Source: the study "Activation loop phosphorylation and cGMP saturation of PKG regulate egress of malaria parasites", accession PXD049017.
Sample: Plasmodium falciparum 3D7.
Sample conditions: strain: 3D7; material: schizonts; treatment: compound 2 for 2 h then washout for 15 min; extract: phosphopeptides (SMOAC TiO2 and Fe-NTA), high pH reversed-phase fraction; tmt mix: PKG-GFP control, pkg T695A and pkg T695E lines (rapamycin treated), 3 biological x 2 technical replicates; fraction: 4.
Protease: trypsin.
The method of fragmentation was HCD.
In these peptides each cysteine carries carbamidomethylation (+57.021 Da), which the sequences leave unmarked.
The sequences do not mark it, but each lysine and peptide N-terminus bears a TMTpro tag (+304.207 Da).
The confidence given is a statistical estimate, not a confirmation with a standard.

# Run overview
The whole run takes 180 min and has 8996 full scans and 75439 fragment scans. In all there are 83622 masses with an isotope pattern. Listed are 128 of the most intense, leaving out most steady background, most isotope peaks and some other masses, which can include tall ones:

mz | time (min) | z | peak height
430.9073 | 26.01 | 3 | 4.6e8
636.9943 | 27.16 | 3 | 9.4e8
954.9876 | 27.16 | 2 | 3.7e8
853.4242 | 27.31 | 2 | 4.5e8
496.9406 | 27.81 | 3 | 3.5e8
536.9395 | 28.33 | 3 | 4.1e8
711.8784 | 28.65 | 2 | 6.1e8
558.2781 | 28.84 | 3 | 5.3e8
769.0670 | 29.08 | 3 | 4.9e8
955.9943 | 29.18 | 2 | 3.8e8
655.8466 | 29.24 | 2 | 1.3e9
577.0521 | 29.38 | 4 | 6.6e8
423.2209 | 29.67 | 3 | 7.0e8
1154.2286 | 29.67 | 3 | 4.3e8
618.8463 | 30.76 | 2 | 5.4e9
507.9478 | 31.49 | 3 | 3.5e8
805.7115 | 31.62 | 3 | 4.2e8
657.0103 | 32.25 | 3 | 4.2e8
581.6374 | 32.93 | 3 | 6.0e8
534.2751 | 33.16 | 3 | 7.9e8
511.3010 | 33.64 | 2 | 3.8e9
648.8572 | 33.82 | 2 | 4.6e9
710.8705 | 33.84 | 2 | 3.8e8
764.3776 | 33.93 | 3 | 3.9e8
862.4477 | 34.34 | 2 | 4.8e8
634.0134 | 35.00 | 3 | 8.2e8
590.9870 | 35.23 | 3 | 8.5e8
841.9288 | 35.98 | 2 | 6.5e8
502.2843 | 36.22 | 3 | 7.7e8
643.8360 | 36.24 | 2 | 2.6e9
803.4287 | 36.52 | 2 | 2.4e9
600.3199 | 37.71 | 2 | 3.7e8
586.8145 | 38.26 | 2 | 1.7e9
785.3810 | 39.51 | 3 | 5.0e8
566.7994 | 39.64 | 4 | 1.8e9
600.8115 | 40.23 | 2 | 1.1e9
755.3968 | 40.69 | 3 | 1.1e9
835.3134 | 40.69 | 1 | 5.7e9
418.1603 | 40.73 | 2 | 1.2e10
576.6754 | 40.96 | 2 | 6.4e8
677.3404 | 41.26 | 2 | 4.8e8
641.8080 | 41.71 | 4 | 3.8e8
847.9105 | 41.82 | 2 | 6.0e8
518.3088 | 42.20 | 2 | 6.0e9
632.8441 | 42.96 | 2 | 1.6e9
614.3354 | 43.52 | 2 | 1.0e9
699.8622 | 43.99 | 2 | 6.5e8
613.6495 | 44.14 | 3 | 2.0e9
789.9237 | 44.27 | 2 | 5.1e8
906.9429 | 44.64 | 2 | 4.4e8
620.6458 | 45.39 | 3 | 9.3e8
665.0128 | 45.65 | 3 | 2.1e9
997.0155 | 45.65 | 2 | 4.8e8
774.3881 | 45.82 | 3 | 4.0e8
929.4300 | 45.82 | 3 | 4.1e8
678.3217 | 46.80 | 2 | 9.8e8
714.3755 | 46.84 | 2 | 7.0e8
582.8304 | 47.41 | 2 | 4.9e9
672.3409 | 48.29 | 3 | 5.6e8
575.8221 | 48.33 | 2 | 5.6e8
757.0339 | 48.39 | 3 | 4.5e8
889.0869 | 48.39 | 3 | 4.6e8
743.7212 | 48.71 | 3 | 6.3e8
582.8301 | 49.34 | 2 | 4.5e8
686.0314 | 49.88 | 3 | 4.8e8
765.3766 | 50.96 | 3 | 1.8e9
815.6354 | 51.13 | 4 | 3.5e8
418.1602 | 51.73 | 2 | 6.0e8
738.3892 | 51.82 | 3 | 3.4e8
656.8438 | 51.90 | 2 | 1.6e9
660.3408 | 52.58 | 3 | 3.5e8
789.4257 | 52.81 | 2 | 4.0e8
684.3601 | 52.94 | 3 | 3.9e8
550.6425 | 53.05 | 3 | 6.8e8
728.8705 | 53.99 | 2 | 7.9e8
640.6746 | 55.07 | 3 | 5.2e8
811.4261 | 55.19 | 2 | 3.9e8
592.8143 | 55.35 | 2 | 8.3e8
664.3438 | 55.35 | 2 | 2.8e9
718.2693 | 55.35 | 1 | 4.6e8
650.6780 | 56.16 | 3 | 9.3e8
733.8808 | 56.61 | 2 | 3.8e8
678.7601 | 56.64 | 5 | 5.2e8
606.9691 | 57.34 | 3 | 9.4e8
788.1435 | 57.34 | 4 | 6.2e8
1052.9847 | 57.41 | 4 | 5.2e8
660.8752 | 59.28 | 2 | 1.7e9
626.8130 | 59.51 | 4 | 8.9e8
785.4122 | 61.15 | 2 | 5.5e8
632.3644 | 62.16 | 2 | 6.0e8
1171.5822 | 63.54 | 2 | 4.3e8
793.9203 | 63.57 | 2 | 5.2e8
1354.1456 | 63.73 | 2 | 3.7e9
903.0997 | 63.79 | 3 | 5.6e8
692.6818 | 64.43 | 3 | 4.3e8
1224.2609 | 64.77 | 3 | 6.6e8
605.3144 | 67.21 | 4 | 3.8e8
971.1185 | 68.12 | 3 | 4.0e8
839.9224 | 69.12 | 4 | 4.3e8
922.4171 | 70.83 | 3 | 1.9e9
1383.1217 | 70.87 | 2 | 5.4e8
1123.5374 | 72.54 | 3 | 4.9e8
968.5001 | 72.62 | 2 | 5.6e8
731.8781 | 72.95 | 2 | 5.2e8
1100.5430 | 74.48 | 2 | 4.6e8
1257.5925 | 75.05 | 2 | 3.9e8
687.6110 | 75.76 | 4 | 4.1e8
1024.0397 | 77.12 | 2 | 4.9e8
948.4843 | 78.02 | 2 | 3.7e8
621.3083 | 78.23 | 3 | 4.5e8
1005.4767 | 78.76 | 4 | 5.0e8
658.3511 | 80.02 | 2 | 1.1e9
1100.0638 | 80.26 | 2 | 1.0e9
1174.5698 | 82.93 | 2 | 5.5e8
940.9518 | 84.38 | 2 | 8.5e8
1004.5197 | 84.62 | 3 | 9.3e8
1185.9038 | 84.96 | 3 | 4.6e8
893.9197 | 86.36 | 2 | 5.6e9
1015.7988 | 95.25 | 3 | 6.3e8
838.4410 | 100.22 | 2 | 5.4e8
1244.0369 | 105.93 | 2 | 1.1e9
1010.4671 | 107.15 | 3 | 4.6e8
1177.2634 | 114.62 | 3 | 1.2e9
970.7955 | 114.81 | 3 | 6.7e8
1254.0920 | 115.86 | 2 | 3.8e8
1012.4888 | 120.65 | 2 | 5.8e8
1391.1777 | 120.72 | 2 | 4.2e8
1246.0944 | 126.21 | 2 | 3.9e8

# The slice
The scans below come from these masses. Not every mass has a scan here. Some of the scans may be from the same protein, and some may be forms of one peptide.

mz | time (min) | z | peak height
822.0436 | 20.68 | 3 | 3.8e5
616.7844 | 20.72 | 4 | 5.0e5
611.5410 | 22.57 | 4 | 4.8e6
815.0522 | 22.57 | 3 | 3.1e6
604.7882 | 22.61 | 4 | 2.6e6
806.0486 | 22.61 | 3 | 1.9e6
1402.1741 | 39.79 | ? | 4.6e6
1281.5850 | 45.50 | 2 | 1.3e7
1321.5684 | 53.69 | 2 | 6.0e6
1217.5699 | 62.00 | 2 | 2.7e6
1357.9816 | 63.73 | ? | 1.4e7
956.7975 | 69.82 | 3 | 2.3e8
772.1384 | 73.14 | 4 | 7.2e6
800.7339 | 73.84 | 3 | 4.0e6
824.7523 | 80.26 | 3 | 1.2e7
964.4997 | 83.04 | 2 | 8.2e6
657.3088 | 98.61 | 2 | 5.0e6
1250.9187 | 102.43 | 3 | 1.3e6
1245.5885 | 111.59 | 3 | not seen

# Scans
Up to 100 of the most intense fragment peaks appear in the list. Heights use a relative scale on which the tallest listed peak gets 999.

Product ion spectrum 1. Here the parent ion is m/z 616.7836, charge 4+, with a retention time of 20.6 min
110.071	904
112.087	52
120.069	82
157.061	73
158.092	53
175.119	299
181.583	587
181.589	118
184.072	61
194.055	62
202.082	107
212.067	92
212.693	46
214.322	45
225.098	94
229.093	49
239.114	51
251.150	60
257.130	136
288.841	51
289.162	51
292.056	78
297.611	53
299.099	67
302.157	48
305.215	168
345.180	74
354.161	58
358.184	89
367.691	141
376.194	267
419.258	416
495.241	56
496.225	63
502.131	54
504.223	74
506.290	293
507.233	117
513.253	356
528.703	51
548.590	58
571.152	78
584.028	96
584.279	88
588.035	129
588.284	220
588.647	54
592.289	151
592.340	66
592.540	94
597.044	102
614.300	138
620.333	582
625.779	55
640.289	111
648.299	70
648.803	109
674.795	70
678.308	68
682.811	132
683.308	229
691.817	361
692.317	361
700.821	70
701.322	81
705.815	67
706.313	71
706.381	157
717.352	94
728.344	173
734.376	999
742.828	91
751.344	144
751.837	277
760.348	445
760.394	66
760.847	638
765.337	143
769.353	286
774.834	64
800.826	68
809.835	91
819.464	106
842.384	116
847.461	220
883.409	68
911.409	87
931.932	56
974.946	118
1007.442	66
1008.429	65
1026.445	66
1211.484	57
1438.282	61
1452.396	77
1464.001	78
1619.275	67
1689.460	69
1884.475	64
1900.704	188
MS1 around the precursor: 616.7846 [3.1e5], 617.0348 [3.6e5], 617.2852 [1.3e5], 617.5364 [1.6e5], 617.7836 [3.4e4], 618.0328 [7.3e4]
Best candidate: NSNNIHSNRNS(+79.97)NNTHSNR (prob. 85%) or NSNNIHS(+79.97)NRNSNNTHSNR (prob. 10%)
Matched peaks, taking the likeliest candidate: [(175.119, "y1 +R"), (289.162, "y2 +N"), (376.194, "y3 +S"), (513.253, "y4 +H"), (257.130, "y4^2"), (614.300, "y5 +T"), (728.344, "y6 +N"), (842.384, "y7 +N"), (419.258, "b1 +N"), (506.290, "b2 +S"), (620.333, "b3 +N"), (734.376, "b4 +N"), (847.461, "b5 +I"), (158.092, "y1-NH3"), (358.184, "y3-H2O"), (495.241, "y4-H2O"), (496.225, "y4-NH3"), (911.409, "y8-H3PO4"), (648.299, "y11-H3PO4^2"), (691.817, "y12-H3PO4^2"), (760.348, "y13-H3PO4^2"), (800.826, "y13-NH3^2"), (717.352, "b4-NH3"), (592.340, "a3"), (706.381, "a4"), (819.464, "a5"), (592.289, "p-H3PO4^4"), (184.072, "internal SN-H2O"), (202.082, "internal SN"), (225.098, "internal HS"), (229.093, "internal NN"), (239.114, "internal TH"), (251.150, "internal IH"), (110.071, "imm(H)"), (112.087, "imm(R-NH3)"), (305.215, "whole tag"), (592.540, "p-H3PO4^4 13C"), (648.803, "y11-H3PO4^2 13C"), (692.317, "y12-H3PO4^2 13C"), (760.847, "y13-H3PO4^2 13C")]

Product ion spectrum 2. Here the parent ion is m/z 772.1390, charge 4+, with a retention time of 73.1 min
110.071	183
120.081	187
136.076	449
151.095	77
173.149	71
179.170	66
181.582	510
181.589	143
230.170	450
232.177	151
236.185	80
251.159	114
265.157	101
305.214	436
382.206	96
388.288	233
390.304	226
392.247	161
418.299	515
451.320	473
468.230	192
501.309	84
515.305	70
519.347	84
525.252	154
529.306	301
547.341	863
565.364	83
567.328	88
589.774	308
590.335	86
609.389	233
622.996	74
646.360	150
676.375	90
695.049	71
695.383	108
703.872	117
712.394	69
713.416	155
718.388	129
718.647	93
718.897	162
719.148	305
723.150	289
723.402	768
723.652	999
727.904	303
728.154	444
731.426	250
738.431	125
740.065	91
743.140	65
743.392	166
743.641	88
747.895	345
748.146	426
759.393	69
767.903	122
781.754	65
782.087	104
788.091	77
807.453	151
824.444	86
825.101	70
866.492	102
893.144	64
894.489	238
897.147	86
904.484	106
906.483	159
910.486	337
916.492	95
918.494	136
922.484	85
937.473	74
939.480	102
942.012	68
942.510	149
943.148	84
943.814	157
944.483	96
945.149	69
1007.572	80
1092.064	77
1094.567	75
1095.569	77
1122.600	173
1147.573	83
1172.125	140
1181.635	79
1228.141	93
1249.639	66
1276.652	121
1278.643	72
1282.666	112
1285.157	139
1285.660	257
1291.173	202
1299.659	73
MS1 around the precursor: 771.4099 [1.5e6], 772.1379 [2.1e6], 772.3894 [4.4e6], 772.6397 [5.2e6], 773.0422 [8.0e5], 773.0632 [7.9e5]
Best candidate: IEPSYIDSTS(+79.97)KRDS(+79.97)EGTK (prob. 50%) or IEPSYIDS(+79.97)TSKRDS(+79.97)EGTK (prob. 25%) or IEPSYIDST(+79.97)SKRDS(+79.97)EGTK (prob. 20%)
Matched peaks, taking the likeliest candidate: [(451.320, "y1 +K"), (609.389, "y3 +GT"), (738.431, "y4 +E"), (418.299, "b1 +I"), (547.341, "b2 +E"), (731.426, "b4 +PS"), (894.489, "b5 +Y"), (1007.572, "b6 +I"), (1122.600, "b7 +D"), (807.453, "y5-H3PO4"), (922.484, "y6-H3PO4"), (713.416, "b4-H2O"), (390.304, "a1"), (519.347, "a2"), (866.492, "a5"), (136.076, "imm(Y)"), (305.214, "whole tag")]

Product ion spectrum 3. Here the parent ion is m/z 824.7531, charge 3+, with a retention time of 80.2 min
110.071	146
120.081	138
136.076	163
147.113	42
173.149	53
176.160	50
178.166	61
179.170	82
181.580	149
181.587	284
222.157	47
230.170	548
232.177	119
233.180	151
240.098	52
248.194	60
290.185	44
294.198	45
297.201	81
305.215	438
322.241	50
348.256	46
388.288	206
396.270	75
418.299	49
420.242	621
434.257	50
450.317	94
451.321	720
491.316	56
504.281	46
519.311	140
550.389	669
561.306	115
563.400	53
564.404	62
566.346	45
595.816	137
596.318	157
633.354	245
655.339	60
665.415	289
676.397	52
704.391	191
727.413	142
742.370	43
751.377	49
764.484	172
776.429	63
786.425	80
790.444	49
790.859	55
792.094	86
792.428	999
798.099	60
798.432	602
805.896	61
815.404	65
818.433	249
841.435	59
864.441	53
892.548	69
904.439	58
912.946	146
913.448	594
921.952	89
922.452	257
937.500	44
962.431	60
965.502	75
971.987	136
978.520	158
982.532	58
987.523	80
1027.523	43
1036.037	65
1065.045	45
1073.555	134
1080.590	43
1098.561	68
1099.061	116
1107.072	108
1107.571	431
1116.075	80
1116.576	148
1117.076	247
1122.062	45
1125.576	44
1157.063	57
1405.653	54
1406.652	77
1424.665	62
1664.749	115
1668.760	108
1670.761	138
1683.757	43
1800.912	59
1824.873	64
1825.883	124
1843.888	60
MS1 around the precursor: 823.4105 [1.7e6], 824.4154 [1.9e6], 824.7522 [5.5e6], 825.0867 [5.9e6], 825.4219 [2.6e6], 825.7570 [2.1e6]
Best candidate: DVNANFRS(+79.97)YEQVDVK (prob. 99%)
Matched peaks: [(451.321, "y1 +K"), (550.389, "y2 +V"), (665.415, "y3 +D"), (764.484, "y4 +V"), (892.548, "y5 +Q"), (420.242, "b1 +D"), (519.311, "b2 +V"), (633.354, "b3 +N"), (704.391, "b4 +A"), (818.433, "b5 +N"), (965.502, "b6 +F"), (561.306, "b7^2 +R"), (790.859, "b10^2 +S(+79.97)YE"), (595.816, "b8-H3PO4^2"), (805.896, "b11-H3PO4^2"), (1824.873, "b13-H3PO4"), (912.946, "b13-H3PO4^2"), (491.316, "a2"), (676.397, "a4"), (790.444, "a5"), (792.094, "p-H3PO4^3"), (120.081, "imm(F)"), (136.076, "imm(Y)"), (305.215, "whole tag"), (596.318, "b8-H3PO4^2 13C"), (1825.883, "b13-H3PO4 13C")]

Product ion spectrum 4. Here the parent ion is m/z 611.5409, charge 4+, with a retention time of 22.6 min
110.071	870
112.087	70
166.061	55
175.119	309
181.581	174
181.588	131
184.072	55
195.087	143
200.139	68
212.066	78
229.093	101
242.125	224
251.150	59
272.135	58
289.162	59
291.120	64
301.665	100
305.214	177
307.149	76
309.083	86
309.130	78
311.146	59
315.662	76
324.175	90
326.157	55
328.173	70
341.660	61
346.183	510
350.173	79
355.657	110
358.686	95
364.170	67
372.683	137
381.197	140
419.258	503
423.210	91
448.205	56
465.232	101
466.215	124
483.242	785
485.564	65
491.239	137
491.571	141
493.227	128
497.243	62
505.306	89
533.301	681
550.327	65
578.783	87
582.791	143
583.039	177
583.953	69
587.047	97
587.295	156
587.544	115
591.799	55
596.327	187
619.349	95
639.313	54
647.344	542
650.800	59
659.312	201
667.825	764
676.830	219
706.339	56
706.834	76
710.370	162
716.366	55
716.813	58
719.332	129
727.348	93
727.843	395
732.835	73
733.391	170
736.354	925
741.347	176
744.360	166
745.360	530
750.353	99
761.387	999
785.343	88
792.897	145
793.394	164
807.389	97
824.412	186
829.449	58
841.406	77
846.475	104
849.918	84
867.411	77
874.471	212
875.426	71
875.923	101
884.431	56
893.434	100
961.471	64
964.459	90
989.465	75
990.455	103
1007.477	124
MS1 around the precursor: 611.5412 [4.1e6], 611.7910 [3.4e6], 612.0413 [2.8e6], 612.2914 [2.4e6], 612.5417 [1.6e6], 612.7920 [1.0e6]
Best candidate: NNNNIHGNRNS(+79.97)NNIHGNR (prob. 99%)
Matched peaks: [(175.119, "y1 +R"), (289.162, "y2 +N"), (346.183, "y3 +G"), (483.242, "y4 +H"), (242.125, "y4^2"), (596.327, "y5 +I"), (710.370, "y6 +N"), (824.412, "y7 +N"), (716.813, "y12^2"), (785.343, "y13^2 +H"), (419.258, "b1 +N"), (533.301, "b2 +N"), (647.344, "b3 +N"), (761.387, "b4 +N"), (874.471, "b5 +I"), (591.799, "b8^2 +HGN"), (272.135, "y2-NH3"), (328.173, "y3-H2O"), (465.232, "y4-H2O"), (466.215, "y4-NH3"), (807.389, "y7-NH3"), (893.434, "y8-H3PO4"), (1007.477, "y9-H3PO4"), (639.313, "y11-H3PO4^2"), (667.825, "y12-H3PO4^2"), (736.354, "y13-H3PO4^2"), (792.897, "y14-H3PO4^2"), (849.918, "y15-H3PO4^2"), (744.360, "b4-NH3"), (582.791, "b8-H2O^2"), (875.426, "b13-H3PO4^2"), (505.306, "a2"), (619.349, "a3"), (733.391, "a4"), (846.475, "a5"), (587.047, "p-H3PO4^4"), (195.087, "internal HG"), (229.093, "internal NN"), (251.150, "internal IH"), (309.130, "internal HGN"), (110.071, "imm(H)"), (112.087, "imm(R-NH3)"), (305.214, "whole tag"), (587.295, "p-H3PO4^4 13C"), (587.544, "p-H3PO4^4 13C2"), (793.394, "y14-H3PO4^2 13C"), (875.923, "b13-H3PO4^2 13C")]

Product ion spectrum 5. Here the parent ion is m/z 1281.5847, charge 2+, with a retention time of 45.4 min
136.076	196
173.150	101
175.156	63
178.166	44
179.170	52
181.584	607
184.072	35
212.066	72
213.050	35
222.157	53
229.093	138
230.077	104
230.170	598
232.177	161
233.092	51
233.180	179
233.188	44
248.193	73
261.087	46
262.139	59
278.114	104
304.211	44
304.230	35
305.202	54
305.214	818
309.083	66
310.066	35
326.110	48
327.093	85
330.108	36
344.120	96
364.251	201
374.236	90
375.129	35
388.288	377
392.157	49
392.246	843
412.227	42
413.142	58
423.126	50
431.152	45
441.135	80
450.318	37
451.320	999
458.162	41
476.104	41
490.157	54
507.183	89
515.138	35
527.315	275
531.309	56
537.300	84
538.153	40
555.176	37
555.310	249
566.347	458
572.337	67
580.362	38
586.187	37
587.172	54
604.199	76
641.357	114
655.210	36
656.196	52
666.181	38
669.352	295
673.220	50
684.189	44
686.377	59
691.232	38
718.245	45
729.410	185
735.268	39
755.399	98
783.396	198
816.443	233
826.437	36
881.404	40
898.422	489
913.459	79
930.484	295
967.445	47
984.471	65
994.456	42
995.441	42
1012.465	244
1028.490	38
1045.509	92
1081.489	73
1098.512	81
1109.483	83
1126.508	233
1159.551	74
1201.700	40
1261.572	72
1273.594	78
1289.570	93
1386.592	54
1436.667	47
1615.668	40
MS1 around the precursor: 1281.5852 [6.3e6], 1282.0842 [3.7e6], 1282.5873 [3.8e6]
Best candidate: SYNNDNNYNNDNSYDK (prob. 99%)
Matched peaks: [(451.320, "y1 +K"), (566.347, "y2 +D"), (729.410, "y3 +Y"), (816.443, "y4 +S"), (930.484, "y5 +N"), (1045.509, "y6 +D"), (1159.551, "y7 +N"), (1273.594, "y8 +N"), (1436.667, "y9 +Y"), (392.246, "b1 +S"), (555.310, "b2 +Y"), (669.352, "b3 +N"), (783.396, "b4 +N"), (898.422, "b5 +D"), (1012.465, "b6 +N"), (1126.508, "b7 +N"), (1289.570, "b8 +Y"), (913.459, "y5-NH3"), (1028.490, "y6-NH3"), (537.300, "b2-H2O"), (881.404, "b5-NH3"), (994.456, "b6-H2O"), (995.441, "b6-NH3"), (1109.483, "b7-NH3"), (1386.592, "b9-NH3"), (1615.668, "b11-NH3"), (364.251, "a1"), (527.315, "a2"), (641.357, "a3"), (755.399, "a4"), (984.471, "a6"), (1098.512, "a7"), (1261.572, "a8"), (229.093, "internal NN"), (230.077, "internal ND"), (278.114, "internal YN"), (344.120, "internal NND"), (392.157, "internal YNN"), (431.152, "internal NDNS"), (458.162, "internal NNDN"), (507.183, "internal YNND"), (136.076, "imm(Y)"), (305.214, "whole tag")]

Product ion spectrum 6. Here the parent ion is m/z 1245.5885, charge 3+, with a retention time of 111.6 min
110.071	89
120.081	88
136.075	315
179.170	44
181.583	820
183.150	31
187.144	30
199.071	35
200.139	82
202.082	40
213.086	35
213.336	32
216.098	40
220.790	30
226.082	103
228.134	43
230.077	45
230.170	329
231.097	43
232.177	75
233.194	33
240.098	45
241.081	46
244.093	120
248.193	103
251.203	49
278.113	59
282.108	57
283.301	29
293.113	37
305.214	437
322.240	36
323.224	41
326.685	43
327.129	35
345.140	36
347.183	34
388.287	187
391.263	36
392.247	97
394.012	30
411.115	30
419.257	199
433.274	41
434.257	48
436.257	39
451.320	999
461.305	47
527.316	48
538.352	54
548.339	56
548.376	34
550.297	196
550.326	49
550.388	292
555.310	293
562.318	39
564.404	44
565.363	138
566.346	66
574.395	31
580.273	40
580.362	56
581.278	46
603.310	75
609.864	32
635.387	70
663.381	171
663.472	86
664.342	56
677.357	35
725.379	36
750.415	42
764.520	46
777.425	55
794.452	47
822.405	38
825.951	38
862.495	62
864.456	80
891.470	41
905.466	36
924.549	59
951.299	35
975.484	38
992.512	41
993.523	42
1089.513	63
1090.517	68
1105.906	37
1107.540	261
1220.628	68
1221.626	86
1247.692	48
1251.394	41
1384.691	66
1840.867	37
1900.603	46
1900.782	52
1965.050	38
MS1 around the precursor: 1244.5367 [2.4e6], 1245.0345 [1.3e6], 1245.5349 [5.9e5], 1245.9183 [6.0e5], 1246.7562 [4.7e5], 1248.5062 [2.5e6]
Best candidate: NMLSNQDIYNETENINDS(+79.97)TTECTIVK (prob. 40%) or NMLSNQDIYNETENINDSTT(+79.97)ECTIVK (prob. 20%) or NMLSNQDIYNETENINDST(+79.97)TECTIVK (prob. 20%) or NMLSNQDIY(+79.97)NETENINDSTTECTIVK (prob. 10%)
Matched peaks, taking the likeliest candidate: [(451.320, "y1 +K"), (550.388, "y2 +V"), (663.472, "y3 +I"), (764.520, "y4 +T"), (924.549, "y5 +C"), (419.257, "b1 +N"), (550.297, "b2 +M"), (663.381, "b3 +L"), (750.415, "b4 +S"), (864.456, "b5 +N"), (992.512, "b6 +Q"), (1107.540, "b7 +D"), (1220.628, "b8 +I"), (975.484, "b6-NH3"), (1090.517, "b7-NH3"), (391.263, "a1"), (635.387, "a3"), (327.129, "internal NET-H2O"), (345.140, "internal NET"), (136.075, "imm(Y)"), (305.214, "whole tag"), (993.523, "b6 13C"), (1221.626, "b8 13C")]

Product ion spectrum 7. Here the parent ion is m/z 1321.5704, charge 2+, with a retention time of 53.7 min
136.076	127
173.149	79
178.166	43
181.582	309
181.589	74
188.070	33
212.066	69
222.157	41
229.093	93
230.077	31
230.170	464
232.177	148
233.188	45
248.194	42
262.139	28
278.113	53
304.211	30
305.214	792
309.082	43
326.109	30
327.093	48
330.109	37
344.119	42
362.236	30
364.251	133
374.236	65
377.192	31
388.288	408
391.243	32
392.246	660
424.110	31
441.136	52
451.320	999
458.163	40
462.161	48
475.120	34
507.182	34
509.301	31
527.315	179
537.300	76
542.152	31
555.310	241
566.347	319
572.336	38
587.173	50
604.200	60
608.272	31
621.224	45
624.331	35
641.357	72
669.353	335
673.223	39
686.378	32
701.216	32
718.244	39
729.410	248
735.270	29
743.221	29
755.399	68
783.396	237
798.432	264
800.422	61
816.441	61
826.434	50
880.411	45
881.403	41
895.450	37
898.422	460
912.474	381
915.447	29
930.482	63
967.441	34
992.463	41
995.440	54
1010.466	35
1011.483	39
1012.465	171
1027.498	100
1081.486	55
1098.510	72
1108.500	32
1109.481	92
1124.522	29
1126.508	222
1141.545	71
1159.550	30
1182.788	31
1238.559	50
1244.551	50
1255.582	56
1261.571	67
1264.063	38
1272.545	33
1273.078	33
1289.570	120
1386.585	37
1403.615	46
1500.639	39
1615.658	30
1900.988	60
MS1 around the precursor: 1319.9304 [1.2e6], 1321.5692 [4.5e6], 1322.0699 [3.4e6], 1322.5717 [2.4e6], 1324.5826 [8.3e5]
Compared with scan 5, this peptide measures about 79.97 Da heavier. Recurring here: scan 5's b4, b5, b6, b7, b8, y1, y2 and y3.
Best candidate: SYNNDNNYNNDNS(+79.97)YDK (prob. 99%)
Matched peaks: [(451.320, "y1 +K"), (566.347, "y2 +D"), (729.410, "y3 +Y"), (392.246, "b1 +S"), (555.310, "b2 +Y"), (669.353, "b3 +N"), (783.396, "b4 +N"), (898.422, "b5 +D"), (1012.465, "b6 +N"), (1126.508, "b7 +N"), (1289.570, "b8 +Y"), (1403.615, "b9 +N"), (798.432, "y4-H3PO4"), (912.474, "y5-H3PO4"), (1027.498, "y6-H3PO4"), (1141.545, "y7-H3PO4"), (1255.582, "y8-H3PO4"), (537.300, "b2-H2O"), (880.411, "b5-H2O"), (881.403, "b5-NH3"), (995.440, "b6-NH3"), (1108.500, "b7-H2O"), (1109.481, "b7-NH3"), (1272.545, "b8-NH3"), (1386.585, "b9-NH3"), (1500.639, "b10-NH3"), (1615.658, "b11-NH3"), (364.251, "a1"), (527.315, "a2"), (641.357, "a3"), (755.399, "a4"), (1098.510, "a7"), (1261.571, "a8"), (229.093, "internal NN"), (230.077, "internal ND"), (278.113, "internal YN"), (344.119, "internal NND"), (458.163, "internal NNDN"), (507.182, "internal YNND"), (136.076, "imm(Y)"), (305.214, "whole tag")]

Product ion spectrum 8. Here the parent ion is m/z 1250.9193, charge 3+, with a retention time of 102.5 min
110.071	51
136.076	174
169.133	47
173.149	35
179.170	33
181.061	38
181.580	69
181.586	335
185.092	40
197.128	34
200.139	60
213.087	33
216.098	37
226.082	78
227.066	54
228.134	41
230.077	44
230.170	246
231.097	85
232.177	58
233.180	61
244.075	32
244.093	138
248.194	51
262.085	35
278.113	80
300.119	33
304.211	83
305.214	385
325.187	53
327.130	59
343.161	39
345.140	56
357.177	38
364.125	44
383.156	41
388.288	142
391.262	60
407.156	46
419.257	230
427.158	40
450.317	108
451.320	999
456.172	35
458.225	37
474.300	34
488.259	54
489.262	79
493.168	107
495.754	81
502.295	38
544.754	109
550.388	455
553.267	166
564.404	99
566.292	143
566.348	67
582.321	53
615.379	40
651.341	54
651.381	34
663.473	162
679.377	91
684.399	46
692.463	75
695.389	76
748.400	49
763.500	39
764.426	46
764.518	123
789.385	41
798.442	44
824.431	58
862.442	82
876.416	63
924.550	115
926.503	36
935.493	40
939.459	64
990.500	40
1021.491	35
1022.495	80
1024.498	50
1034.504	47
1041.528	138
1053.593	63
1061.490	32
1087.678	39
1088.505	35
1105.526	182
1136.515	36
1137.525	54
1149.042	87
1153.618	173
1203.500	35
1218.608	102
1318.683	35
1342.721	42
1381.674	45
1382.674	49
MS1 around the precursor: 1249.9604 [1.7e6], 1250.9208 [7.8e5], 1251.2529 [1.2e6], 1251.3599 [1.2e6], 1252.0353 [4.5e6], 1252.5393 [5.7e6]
Best candidate: NM(+15.99)LS(+79.97)NQDIYNETENINDSTTECTIVK (prob. 99%)
Matched peaks: [(451.320, "y1 +K"), (550.388, "y2 +V"), (663.473, "y3 +I"), (764.518, "y4 +T"), (924.550, "y5 +C"), (1053.593, "y6 +E"), (1342.721, "y9 +STT"), (419.257, "b1 +N"), (566.292, "b2 +M(+15.99)"), (679.377, "b3 +L"), (1203.500, "b7"), (502.295, "b2-CH4SO"), (615.379, "b3-CH4SO"), (748.400, "b4-H3PO4"), (862.442, "b5-H3PO4"), (990.500, "b6-H3PO4"), (1105.526, "b7-H3PO4"), (1218.608, "b8-H3PO4"), (1381.674, "b9-H3PO4"), (391.262, "a1"), (651.381, "a3"), (327.130, "internal NET-H2O"), (343.161, "internal IND"), (345.140, "internal NET"), (357.177, "internal QDI"), (407.156, "internal YNE"), (458.225, "internal TENI"), (136.076, "imm(Y)"), (305.214, "whole tag"), (1382.674, "b9-H3PO4 13C")]

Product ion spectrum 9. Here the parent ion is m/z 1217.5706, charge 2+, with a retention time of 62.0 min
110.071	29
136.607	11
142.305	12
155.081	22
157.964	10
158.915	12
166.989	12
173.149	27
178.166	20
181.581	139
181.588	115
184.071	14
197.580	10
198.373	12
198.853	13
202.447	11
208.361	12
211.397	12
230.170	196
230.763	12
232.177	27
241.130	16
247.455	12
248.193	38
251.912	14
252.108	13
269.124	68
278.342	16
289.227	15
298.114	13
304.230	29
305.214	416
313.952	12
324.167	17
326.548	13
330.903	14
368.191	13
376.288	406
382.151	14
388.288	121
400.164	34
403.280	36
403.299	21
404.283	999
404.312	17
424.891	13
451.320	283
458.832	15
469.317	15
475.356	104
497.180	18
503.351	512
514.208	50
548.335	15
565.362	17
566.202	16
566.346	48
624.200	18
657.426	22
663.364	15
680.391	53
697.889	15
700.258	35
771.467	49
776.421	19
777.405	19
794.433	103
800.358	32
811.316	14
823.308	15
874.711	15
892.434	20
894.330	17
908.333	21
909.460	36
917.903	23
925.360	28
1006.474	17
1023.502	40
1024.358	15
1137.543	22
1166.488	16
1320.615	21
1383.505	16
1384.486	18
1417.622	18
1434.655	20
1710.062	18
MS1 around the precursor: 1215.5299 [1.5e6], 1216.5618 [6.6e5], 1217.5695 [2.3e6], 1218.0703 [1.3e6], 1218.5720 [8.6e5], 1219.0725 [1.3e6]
Best candidate: VVPGNMNS(+79.97)NNNDNNDK (prob. 99%)
Matched peaks: [(451.320, "y1 +K"), (566.346, "y2 +D"), (680.391, "y3 +N"), (794.433, "y4 +N"), (909.460, "y5 +D"), (1023.502, "y6 +N"), (1137.543, "y7 +N"), (404.283, "b1 +V"), (503.351, "b2 +V"), (657.426, "b4 +PG"), (771.467, "b5 +N"), (548.335, "y2-H2O"), (663.364, "y3-NH3"), (776.421, "y4-H2O"), (777.405, "y4-NH3"), (892.434, "y5-NH3"), (1006.474, "y6-NH3"), (1320.615, "y9-H3PO4"), (1434.655, "y10-H3PO4"), (376.288, "a1"), (475.356, "a2"), (155.081, "internal PG"), (269.124, "internal PGN"), (368.191, "internal VPGN"), (400.164, "internal PGNM"), (514.208, "internal PGNMN"), (305.214, "whole tag")]

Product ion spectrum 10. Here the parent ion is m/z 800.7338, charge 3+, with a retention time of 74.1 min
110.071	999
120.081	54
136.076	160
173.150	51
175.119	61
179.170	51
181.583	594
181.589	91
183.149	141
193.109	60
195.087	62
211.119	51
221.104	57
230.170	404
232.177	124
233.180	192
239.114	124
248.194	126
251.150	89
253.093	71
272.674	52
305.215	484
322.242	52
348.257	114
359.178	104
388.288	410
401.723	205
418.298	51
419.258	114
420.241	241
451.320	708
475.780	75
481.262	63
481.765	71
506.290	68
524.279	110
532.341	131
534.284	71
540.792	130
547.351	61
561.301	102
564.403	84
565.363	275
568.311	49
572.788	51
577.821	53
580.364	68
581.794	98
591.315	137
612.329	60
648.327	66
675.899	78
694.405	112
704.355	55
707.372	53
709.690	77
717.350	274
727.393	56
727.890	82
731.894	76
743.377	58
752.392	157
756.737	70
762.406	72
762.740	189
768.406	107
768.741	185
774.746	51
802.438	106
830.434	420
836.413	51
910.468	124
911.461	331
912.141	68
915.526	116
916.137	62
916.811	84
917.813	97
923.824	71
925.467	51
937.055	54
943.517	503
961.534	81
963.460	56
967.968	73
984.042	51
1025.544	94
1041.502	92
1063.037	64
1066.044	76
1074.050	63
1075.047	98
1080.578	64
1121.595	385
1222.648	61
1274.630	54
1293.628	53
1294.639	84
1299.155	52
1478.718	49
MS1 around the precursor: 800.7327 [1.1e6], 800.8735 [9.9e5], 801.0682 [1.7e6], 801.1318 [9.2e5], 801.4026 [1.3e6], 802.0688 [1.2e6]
Best candidate: DNNS(+79.97)LLHTPIGCENK (prob. 99%)
Matched peaks: [(451.320, "y1 +K"), (565.363, "y2 +N"), (694.405, "y3 +E"), (911.461, "y5 +GC"), (1121.595, "y7 +PI"), (561.301, "y7^2"), (1222.648, "y8 +T"), (420.241, "b1 +D"), (534.284, "b2 +N"), (648.327, "b3 +N"), (1041.502, "b6 +S(+79.97)LL"), (547.351, "y2-H2O"), (727.890, "y10-H2O^2"), (717.350, "b4-H3PO4"), (830.434, "b5-H3PO4"), (943.517, "b6-H3PO4"), (1080.578, "b7-H3PO4"), (540.792, "b7-H3PO4^2"), (591.315, "b8-H3PO4^2"), (506.290, "a2"), (110.071, "imm(H)"), (305.215, "whole tag")]

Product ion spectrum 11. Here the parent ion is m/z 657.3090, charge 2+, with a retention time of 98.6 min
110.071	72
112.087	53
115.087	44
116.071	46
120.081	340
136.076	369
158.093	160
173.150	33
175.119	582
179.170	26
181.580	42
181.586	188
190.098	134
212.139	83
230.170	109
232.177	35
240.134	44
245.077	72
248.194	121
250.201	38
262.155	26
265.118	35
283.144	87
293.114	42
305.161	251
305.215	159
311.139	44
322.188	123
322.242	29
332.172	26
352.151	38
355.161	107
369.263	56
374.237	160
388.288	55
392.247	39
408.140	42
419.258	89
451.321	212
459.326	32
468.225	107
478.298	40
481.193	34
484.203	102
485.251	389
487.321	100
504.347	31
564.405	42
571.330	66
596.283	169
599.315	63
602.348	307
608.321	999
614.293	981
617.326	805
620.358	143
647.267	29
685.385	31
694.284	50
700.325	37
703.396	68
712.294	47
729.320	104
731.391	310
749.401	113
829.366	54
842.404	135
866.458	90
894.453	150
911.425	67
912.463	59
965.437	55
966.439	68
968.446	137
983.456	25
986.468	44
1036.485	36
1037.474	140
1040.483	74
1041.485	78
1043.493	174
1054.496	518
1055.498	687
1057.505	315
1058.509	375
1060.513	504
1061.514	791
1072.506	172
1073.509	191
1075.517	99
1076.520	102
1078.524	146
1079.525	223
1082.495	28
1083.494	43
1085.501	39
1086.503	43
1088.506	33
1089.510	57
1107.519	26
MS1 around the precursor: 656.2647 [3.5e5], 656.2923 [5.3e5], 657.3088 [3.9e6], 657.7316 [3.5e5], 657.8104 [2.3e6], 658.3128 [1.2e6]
Best candidate: S(+79.97)LDEYFR (prob. 99%)
Matched peaks: [(175.119, "y1 +R"), (322.188, "y2 +F"), (485.251, "y3 +Y"), (614.293, "y4 +E"), (729.320, "y5 +D"), (842.404, "y6 +L"), (700.325, "b3 +S(+79.97)LD"), (829.366, "b4 +E"), (158.093, "y1-NH3"), (305.161, "y2-NH3"), (468.225, "y3-NH3"), (596.283, "y4-H2O"), (712.294, "y5-NH3"), (487.321, "b2-H3PO4"), (602.348, "b3-H3PO4"), (731.391, "b4-H3PO4"), (894.453, "b5-H3PO4"), (608.321, "p-H3PO4^2"), (408.140, "internal DEY"), (112.087, "imm(R-NH3)"), (120.081, "imm(F)"), (136.076, "imm(Y)"), (305.215, "whole tag")]

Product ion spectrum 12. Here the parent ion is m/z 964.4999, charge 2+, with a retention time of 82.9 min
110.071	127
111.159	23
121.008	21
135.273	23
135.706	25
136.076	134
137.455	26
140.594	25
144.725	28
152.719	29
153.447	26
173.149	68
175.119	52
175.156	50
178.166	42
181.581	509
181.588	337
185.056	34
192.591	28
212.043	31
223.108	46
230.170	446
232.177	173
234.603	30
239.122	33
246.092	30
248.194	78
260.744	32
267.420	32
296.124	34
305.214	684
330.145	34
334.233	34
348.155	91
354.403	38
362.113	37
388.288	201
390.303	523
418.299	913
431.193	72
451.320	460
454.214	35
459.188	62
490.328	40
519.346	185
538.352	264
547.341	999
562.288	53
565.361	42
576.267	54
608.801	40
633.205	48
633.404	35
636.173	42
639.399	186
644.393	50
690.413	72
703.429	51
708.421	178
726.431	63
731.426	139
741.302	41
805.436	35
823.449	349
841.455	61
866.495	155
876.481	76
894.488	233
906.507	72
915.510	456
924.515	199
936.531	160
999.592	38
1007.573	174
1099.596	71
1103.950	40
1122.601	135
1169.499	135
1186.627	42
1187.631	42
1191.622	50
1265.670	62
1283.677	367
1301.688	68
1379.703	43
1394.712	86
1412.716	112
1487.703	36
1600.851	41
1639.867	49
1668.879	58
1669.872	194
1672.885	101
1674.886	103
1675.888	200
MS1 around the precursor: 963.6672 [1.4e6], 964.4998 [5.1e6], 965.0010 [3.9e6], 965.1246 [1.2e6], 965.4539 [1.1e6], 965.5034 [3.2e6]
Best candidate: IEPSYIDS(+79.97)TSK (prob. 99%)
Matched peaks: [(451.320, "y1 +K"), (538.352, "y2 +S"), (639.399, "y3 +T"), (418.299, "b1 +I"), (547.341, "b2 +E"), (644.393, "b3 +P"), (731.426, "b4 +S"), (894.488, "b5 +Y"), (1007.573, "b6 +I"), (1122.601, "b7 +D"), (708.421, "y4-H3PO4"), (823.449, "y5-H3PO4"), (936.531, "y6-H3PO4"), (1099.596, "y7-H3PO4"), (1186.627, "y8-H3PO4"), (1283.677, "y9-H3PO4"), (1412.716, "y10-H3PO4"), (876.481, "b5-H2O"), (1191.622, "b8-H3PO4"), (1379.703, "b10-H3PO4"), (390.303, "a1"), (519.346, "a2"), (703.429, "a4"), (866.495, "a5"), (915.510, "p-H3PO4^2"), (330.145, "internal PSY-H2O"), (348.155, "internal PSY"), (576.267, "internal PSYID"), (136.076, "imm(Y)"), (305.214, "whole tag"), (1187.631, "y8-H3PO4 13C")]

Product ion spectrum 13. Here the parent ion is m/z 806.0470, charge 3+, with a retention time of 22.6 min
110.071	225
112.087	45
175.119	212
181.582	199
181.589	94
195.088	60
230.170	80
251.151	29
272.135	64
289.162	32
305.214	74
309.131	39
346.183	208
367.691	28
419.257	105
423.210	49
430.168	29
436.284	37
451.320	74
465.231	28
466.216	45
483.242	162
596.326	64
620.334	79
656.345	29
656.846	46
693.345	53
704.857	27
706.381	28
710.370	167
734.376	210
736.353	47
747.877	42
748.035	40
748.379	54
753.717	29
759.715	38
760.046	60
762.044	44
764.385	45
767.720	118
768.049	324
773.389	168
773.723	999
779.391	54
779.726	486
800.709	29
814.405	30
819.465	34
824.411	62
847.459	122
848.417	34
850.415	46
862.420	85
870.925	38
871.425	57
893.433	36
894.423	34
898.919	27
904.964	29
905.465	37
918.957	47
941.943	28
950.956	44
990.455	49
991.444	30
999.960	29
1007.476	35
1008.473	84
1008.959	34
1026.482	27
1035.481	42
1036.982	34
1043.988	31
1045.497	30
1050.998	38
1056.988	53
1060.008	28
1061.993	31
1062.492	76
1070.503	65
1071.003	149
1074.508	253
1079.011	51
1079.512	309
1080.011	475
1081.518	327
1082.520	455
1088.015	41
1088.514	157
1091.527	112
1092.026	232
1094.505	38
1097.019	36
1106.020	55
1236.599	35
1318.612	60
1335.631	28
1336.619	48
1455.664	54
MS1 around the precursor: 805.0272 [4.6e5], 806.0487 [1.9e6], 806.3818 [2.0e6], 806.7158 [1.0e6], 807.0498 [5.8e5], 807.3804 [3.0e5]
Best candidate: NSNNIHGNRNS(+79.97)NNIHGNR (prob. 99%)
Matched peaks: [(175.119, "y1 +R"), (289.162, "y2 +N"), (346.183, "y3 +G"), (483.242, "y4 +H"), (596.326, "y5 +I"), (710.370, "y6 +N"), (824.411, "y7 +N"), (419.257, "b1 +N"), (620.334, "b3 +SN"), (734.376, "b4 +N"), (847.459, "b5 +I"), (656.345, "b9^2"), (272.135, "y2-NH3"), (465.231, "y4-H2O"), (466.216, "y4-NH3"), (693.345, "y6-NH3"), (893.433, "y8-H3PO4"), (1007.476, "y9-H3PO4"), (736.353, "y13-H3PO4^2"), (704.857, "b10-NH3^2"), (747.877, "b11-H3PO4^2"), (706.381, "a4"), (819.465, "a5"), (773.389, "p-H3PO4^3"), (309.131, "internal HGN"), (110.071, "imm(H)"), (112.087, "imm(R-NH3)"), (305.214, "whole tag"), (656.846, "b9^2 13C"), (748.379, "b11-H3PO4^2 13C")]

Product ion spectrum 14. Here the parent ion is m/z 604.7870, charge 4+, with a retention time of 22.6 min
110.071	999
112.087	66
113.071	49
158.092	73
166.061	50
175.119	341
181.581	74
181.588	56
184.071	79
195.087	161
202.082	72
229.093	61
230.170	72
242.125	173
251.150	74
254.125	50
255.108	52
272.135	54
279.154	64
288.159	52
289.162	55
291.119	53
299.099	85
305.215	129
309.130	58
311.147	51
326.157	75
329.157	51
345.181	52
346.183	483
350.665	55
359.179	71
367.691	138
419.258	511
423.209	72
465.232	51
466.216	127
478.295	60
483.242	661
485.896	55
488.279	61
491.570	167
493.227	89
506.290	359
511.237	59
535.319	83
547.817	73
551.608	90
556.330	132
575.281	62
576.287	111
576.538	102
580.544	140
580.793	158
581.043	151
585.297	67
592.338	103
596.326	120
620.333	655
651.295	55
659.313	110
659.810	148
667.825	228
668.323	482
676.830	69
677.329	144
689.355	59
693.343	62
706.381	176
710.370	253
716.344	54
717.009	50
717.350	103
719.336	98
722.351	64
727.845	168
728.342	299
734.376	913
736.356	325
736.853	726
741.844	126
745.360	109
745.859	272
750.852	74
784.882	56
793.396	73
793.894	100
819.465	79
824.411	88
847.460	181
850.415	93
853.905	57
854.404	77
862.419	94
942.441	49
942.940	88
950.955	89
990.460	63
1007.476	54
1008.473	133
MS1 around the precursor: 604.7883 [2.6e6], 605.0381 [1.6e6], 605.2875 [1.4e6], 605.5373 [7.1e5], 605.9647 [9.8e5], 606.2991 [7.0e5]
Same neutral mass as scan 13, in a different charge state and at about the same time. Recurring here: that scan's b5, y1, y2, y3, y4, y5, y6 and y7.
Best candidate: NSNNIHGNRNS(+79.97)NNIHGNR (prob. 99%)
Matched peaks: [(175.119, "y1 +R"), (289.162, "y2 +N"), (346.183, "y3 +G"), (483.242, "y4 +H"), (242.125, "y4^2"), (596.326, "y5 +I"), (710.370, "y6 +N"), (824.411, "y7 +N"), (419.258, "b1 +N"), (506.290, "b2 +S"), (620.333, "b3 +N"), (734.376, "b4 +N"), (847.460, "b5 +I"), (158.092, "y1-NH3"), (272.135, "y2-NH3"), (329.157, "y3-NH3"), (465.232, "y4-H2O"), (466.216, "y4-NH3"), (693.343, "y6-NH3"), (1007.476, "y9-H3PO4"), (667.825, "y12-H3PO4^2"), (736.356, "y13-H3PO4^2"), (488.279, "b2-H2O"), (717.350, "b4-NH3"), (478.295, "a2"), (592.338, "a3"), (706.381, "a4"), (819.465, "a5"), (184.071, "internal SN-H2O"), (195.087, "internal HG"), (202.082, "internal SN"), (229.093, "internal NN"), (251.150, "internal IH"), (309.130, "internal HGN"), (110.071, "imm(H)"), (112.087, "imm(R-NH3)"), (305.215, "whole tag")]

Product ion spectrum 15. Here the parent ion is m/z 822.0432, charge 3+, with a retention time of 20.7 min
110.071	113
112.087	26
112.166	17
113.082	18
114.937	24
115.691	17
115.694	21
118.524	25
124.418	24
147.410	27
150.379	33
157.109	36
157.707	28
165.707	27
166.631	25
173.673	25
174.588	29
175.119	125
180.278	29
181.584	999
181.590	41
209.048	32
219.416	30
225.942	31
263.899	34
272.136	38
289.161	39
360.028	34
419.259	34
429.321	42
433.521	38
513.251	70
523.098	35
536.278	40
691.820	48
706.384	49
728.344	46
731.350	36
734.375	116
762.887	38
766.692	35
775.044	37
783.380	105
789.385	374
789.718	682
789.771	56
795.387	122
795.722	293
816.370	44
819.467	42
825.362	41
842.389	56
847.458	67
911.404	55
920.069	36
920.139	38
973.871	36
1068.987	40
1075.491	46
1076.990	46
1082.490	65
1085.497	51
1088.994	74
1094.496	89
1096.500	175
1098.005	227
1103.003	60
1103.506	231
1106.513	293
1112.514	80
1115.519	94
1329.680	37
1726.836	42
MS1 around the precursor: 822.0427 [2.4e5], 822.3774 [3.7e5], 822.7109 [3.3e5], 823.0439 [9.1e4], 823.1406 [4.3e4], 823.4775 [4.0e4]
Same neutral mass as scan 1, in a different charge state and at about the same time. Recurring here: that scan's b1, b4, b5, y1, y2, y4, y6 and y7.
Best candidate: NSNNIHSNRNS(+79.97)NNTHSNR (prob. 95%)
Matched peaks: [(175.119, "y1 +R"), (289.161, "y2 +N"), (513.251, "y4 +HS"), (728.344, "y6 +NT"), (842.389, "y7 +N"), (419.259, "b1 +N"), (734.375, "b4 +SNN"), (847.458, "b5 +I"), (536.278, "b7^2 +HS"), (157.109, "y1-H2O"), (272.136, "y2-NH3"), (825.362, "y7-NH3"), (911.404, "y8-H3PO4"), (691.820, "y12-H3PO4^2"), (762.887, "b11-H3PO4^2"), (706.384, "a4"), (819.467, "a5"), (789.385, "p-H3PO4^3"), (816.370, "p-NH3^3"), (110.071, "imm(H)"), (112.087, "imm(R-NH3)"), (789.718, "p-H3PO4^3 13C")]

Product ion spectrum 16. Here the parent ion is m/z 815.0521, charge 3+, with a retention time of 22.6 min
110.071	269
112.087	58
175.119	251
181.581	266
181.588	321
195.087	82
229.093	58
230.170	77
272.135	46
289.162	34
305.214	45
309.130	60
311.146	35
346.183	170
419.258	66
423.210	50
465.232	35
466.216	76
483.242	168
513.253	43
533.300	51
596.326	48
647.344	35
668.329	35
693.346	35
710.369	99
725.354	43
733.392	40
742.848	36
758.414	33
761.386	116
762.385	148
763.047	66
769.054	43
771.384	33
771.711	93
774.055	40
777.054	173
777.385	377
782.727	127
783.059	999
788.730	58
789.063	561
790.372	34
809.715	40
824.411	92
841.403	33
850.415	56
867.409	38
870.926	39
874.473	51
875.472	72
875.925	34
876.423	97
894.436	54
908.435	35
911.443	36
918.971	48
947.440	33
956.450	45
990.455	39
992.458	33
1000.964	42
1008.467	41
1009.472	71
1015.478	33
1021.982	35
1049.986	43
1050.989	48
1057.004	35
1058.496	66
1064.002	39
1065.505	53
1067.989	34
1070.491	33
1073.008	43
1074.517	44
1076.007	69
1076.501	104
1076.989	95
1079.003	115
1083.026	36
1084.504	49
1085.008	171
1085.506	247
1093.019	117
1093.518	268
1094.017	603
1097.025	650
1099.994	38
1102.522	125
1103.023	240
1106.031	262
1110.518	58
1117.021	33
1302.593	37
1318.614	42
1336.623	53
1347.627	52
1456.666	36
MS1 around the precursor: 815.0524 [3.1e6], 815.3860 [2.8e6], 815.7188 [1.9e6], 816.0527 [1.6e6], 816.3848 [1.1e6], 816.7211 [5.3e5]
Same neutral mass as scan 4, at another charge and at about the same time. Shared peaks include that scan's b5, y1, y2, y3, y4, y5, y6 and y7.
Best candidate: NNNNIHGNRNS(+79.97)NNIHGNR (prob. 99%)
Matched peaks: [(175.119, "y1 +R"), (289.162, "y2 +N"), (346.183, "y3 +G"), (483.242, "y4 +H"), (596.326, "y5 +I"), (710.369, "y6 +N"), (824.411, "y7 +N"), (419.258, "b1 +N"), (533.300, "b2 +N"), (647.344, "b3 +N"), (761.386, "b4 +N"), (874.473, "b5 +I"), (272.135, "y2-NH3"), (465.232, "y4-H2O"), (466.216, "y4-NH3"), (693.346, "y6-NH3"), (733.392, "a4"), (110.071, "imm(H)"), (112.087, "imm(R-NH3)"), (305.214, "whole tag")]

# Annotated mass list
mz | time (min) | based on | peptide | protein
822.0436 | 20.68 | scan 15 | NSNNIHSNRNS(+79.97)NNTHSNR | non-specific serine/threonine protein kinase (C0H4R8)
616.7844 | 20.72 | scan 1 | NSNNIHSNRNS(+79.97)NNTHSNR (site uncertain) | non-specific serine/threonine protein kinase (C0H4R8)
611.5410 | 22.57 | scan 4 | NNNNIHGNRNS(+79.97)NNIHGNR | non-specific serine/threonine protein kinase (C0H4R8)
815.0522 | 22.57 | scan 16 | NNNNIHGNRNS(+79.97)NNIHGNR | non-specific serine/threonine protein kinase (C0H4R8)
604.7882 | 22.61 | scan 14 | NSNNIHGNRNS(+79.97)NNIHGNR | non-specific serine/threonine protein kinase (C0H4R8)
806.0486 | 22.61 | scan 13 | NSNNIHGNRNS(+79.97)NNIHGNR | non-specific serine/threonine protein kinase (C0H4R8)
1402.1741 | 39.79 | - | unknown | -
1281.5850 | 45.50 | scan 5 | SYNNDNNYNNDNSYDK | non-specific serine/threonine protein kinase (C0H4R8)
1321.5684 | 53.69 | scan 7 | SYNNDNNYNNDNS(+79.97)YDK | non-specific serine/threonine protein kinase (C0H4R8)
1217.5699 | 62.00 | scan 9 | VVPGNMNS(+79.97)NNNDNNDK | non-specific serine/threonine protein kinase (C0H4R8)
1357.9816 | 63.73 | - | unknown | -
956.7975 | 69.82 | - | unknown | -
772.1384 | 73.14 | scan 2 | IEPSYIDSTS(+79.97)KRDS(+79.97)EGTK (site uncertain) | non-specific serine/threonine protein kinase (C0H4R8)
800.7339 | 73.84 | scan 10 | DNNS(+79.97)LLHTPIGCENK | non-specific serine/threonine protein kinase (C0H4R8)
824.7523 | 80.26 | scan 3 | DVNANFRS(+79.97)YEQVDVK | non-specific serine/threonine protein kinase (C0H4R8)
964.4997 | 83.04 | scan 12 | IEPSYIDS(+79.97)TSK | non-specific serine/threonine protein kinase (C0H4R8)
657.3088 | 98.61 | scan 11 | S(+79.97)LDEYFR | non-specific serine/threonine protein kinase (C0H4R8)
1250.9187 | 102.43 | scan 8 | NM(+15.99)LS(+79.97)NQDIYNETENINDSTTECTIVK | non-specific serine/threonine protein kinase (C0H4R8)
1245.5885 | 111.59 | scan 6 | NMLSNQDIYNETENINDS(+79.97)TTECTIVK (site uncertain) | non-specific serine/threonine protein kinase (C0H4R8)

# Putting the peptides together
- Scans 1, 2, 3, 4, 5, 6, 7, 8, 9, 10, 11, 12, 13, 14, 15 and 16: 11 peptides of non-specific serine/threonine protein kinase (PF3D7_0805700, C0H4R8). These scans cover residues 420-445, 469-498, 664-681, 703-747, 770-785 and 792-814 of its 1457 residues.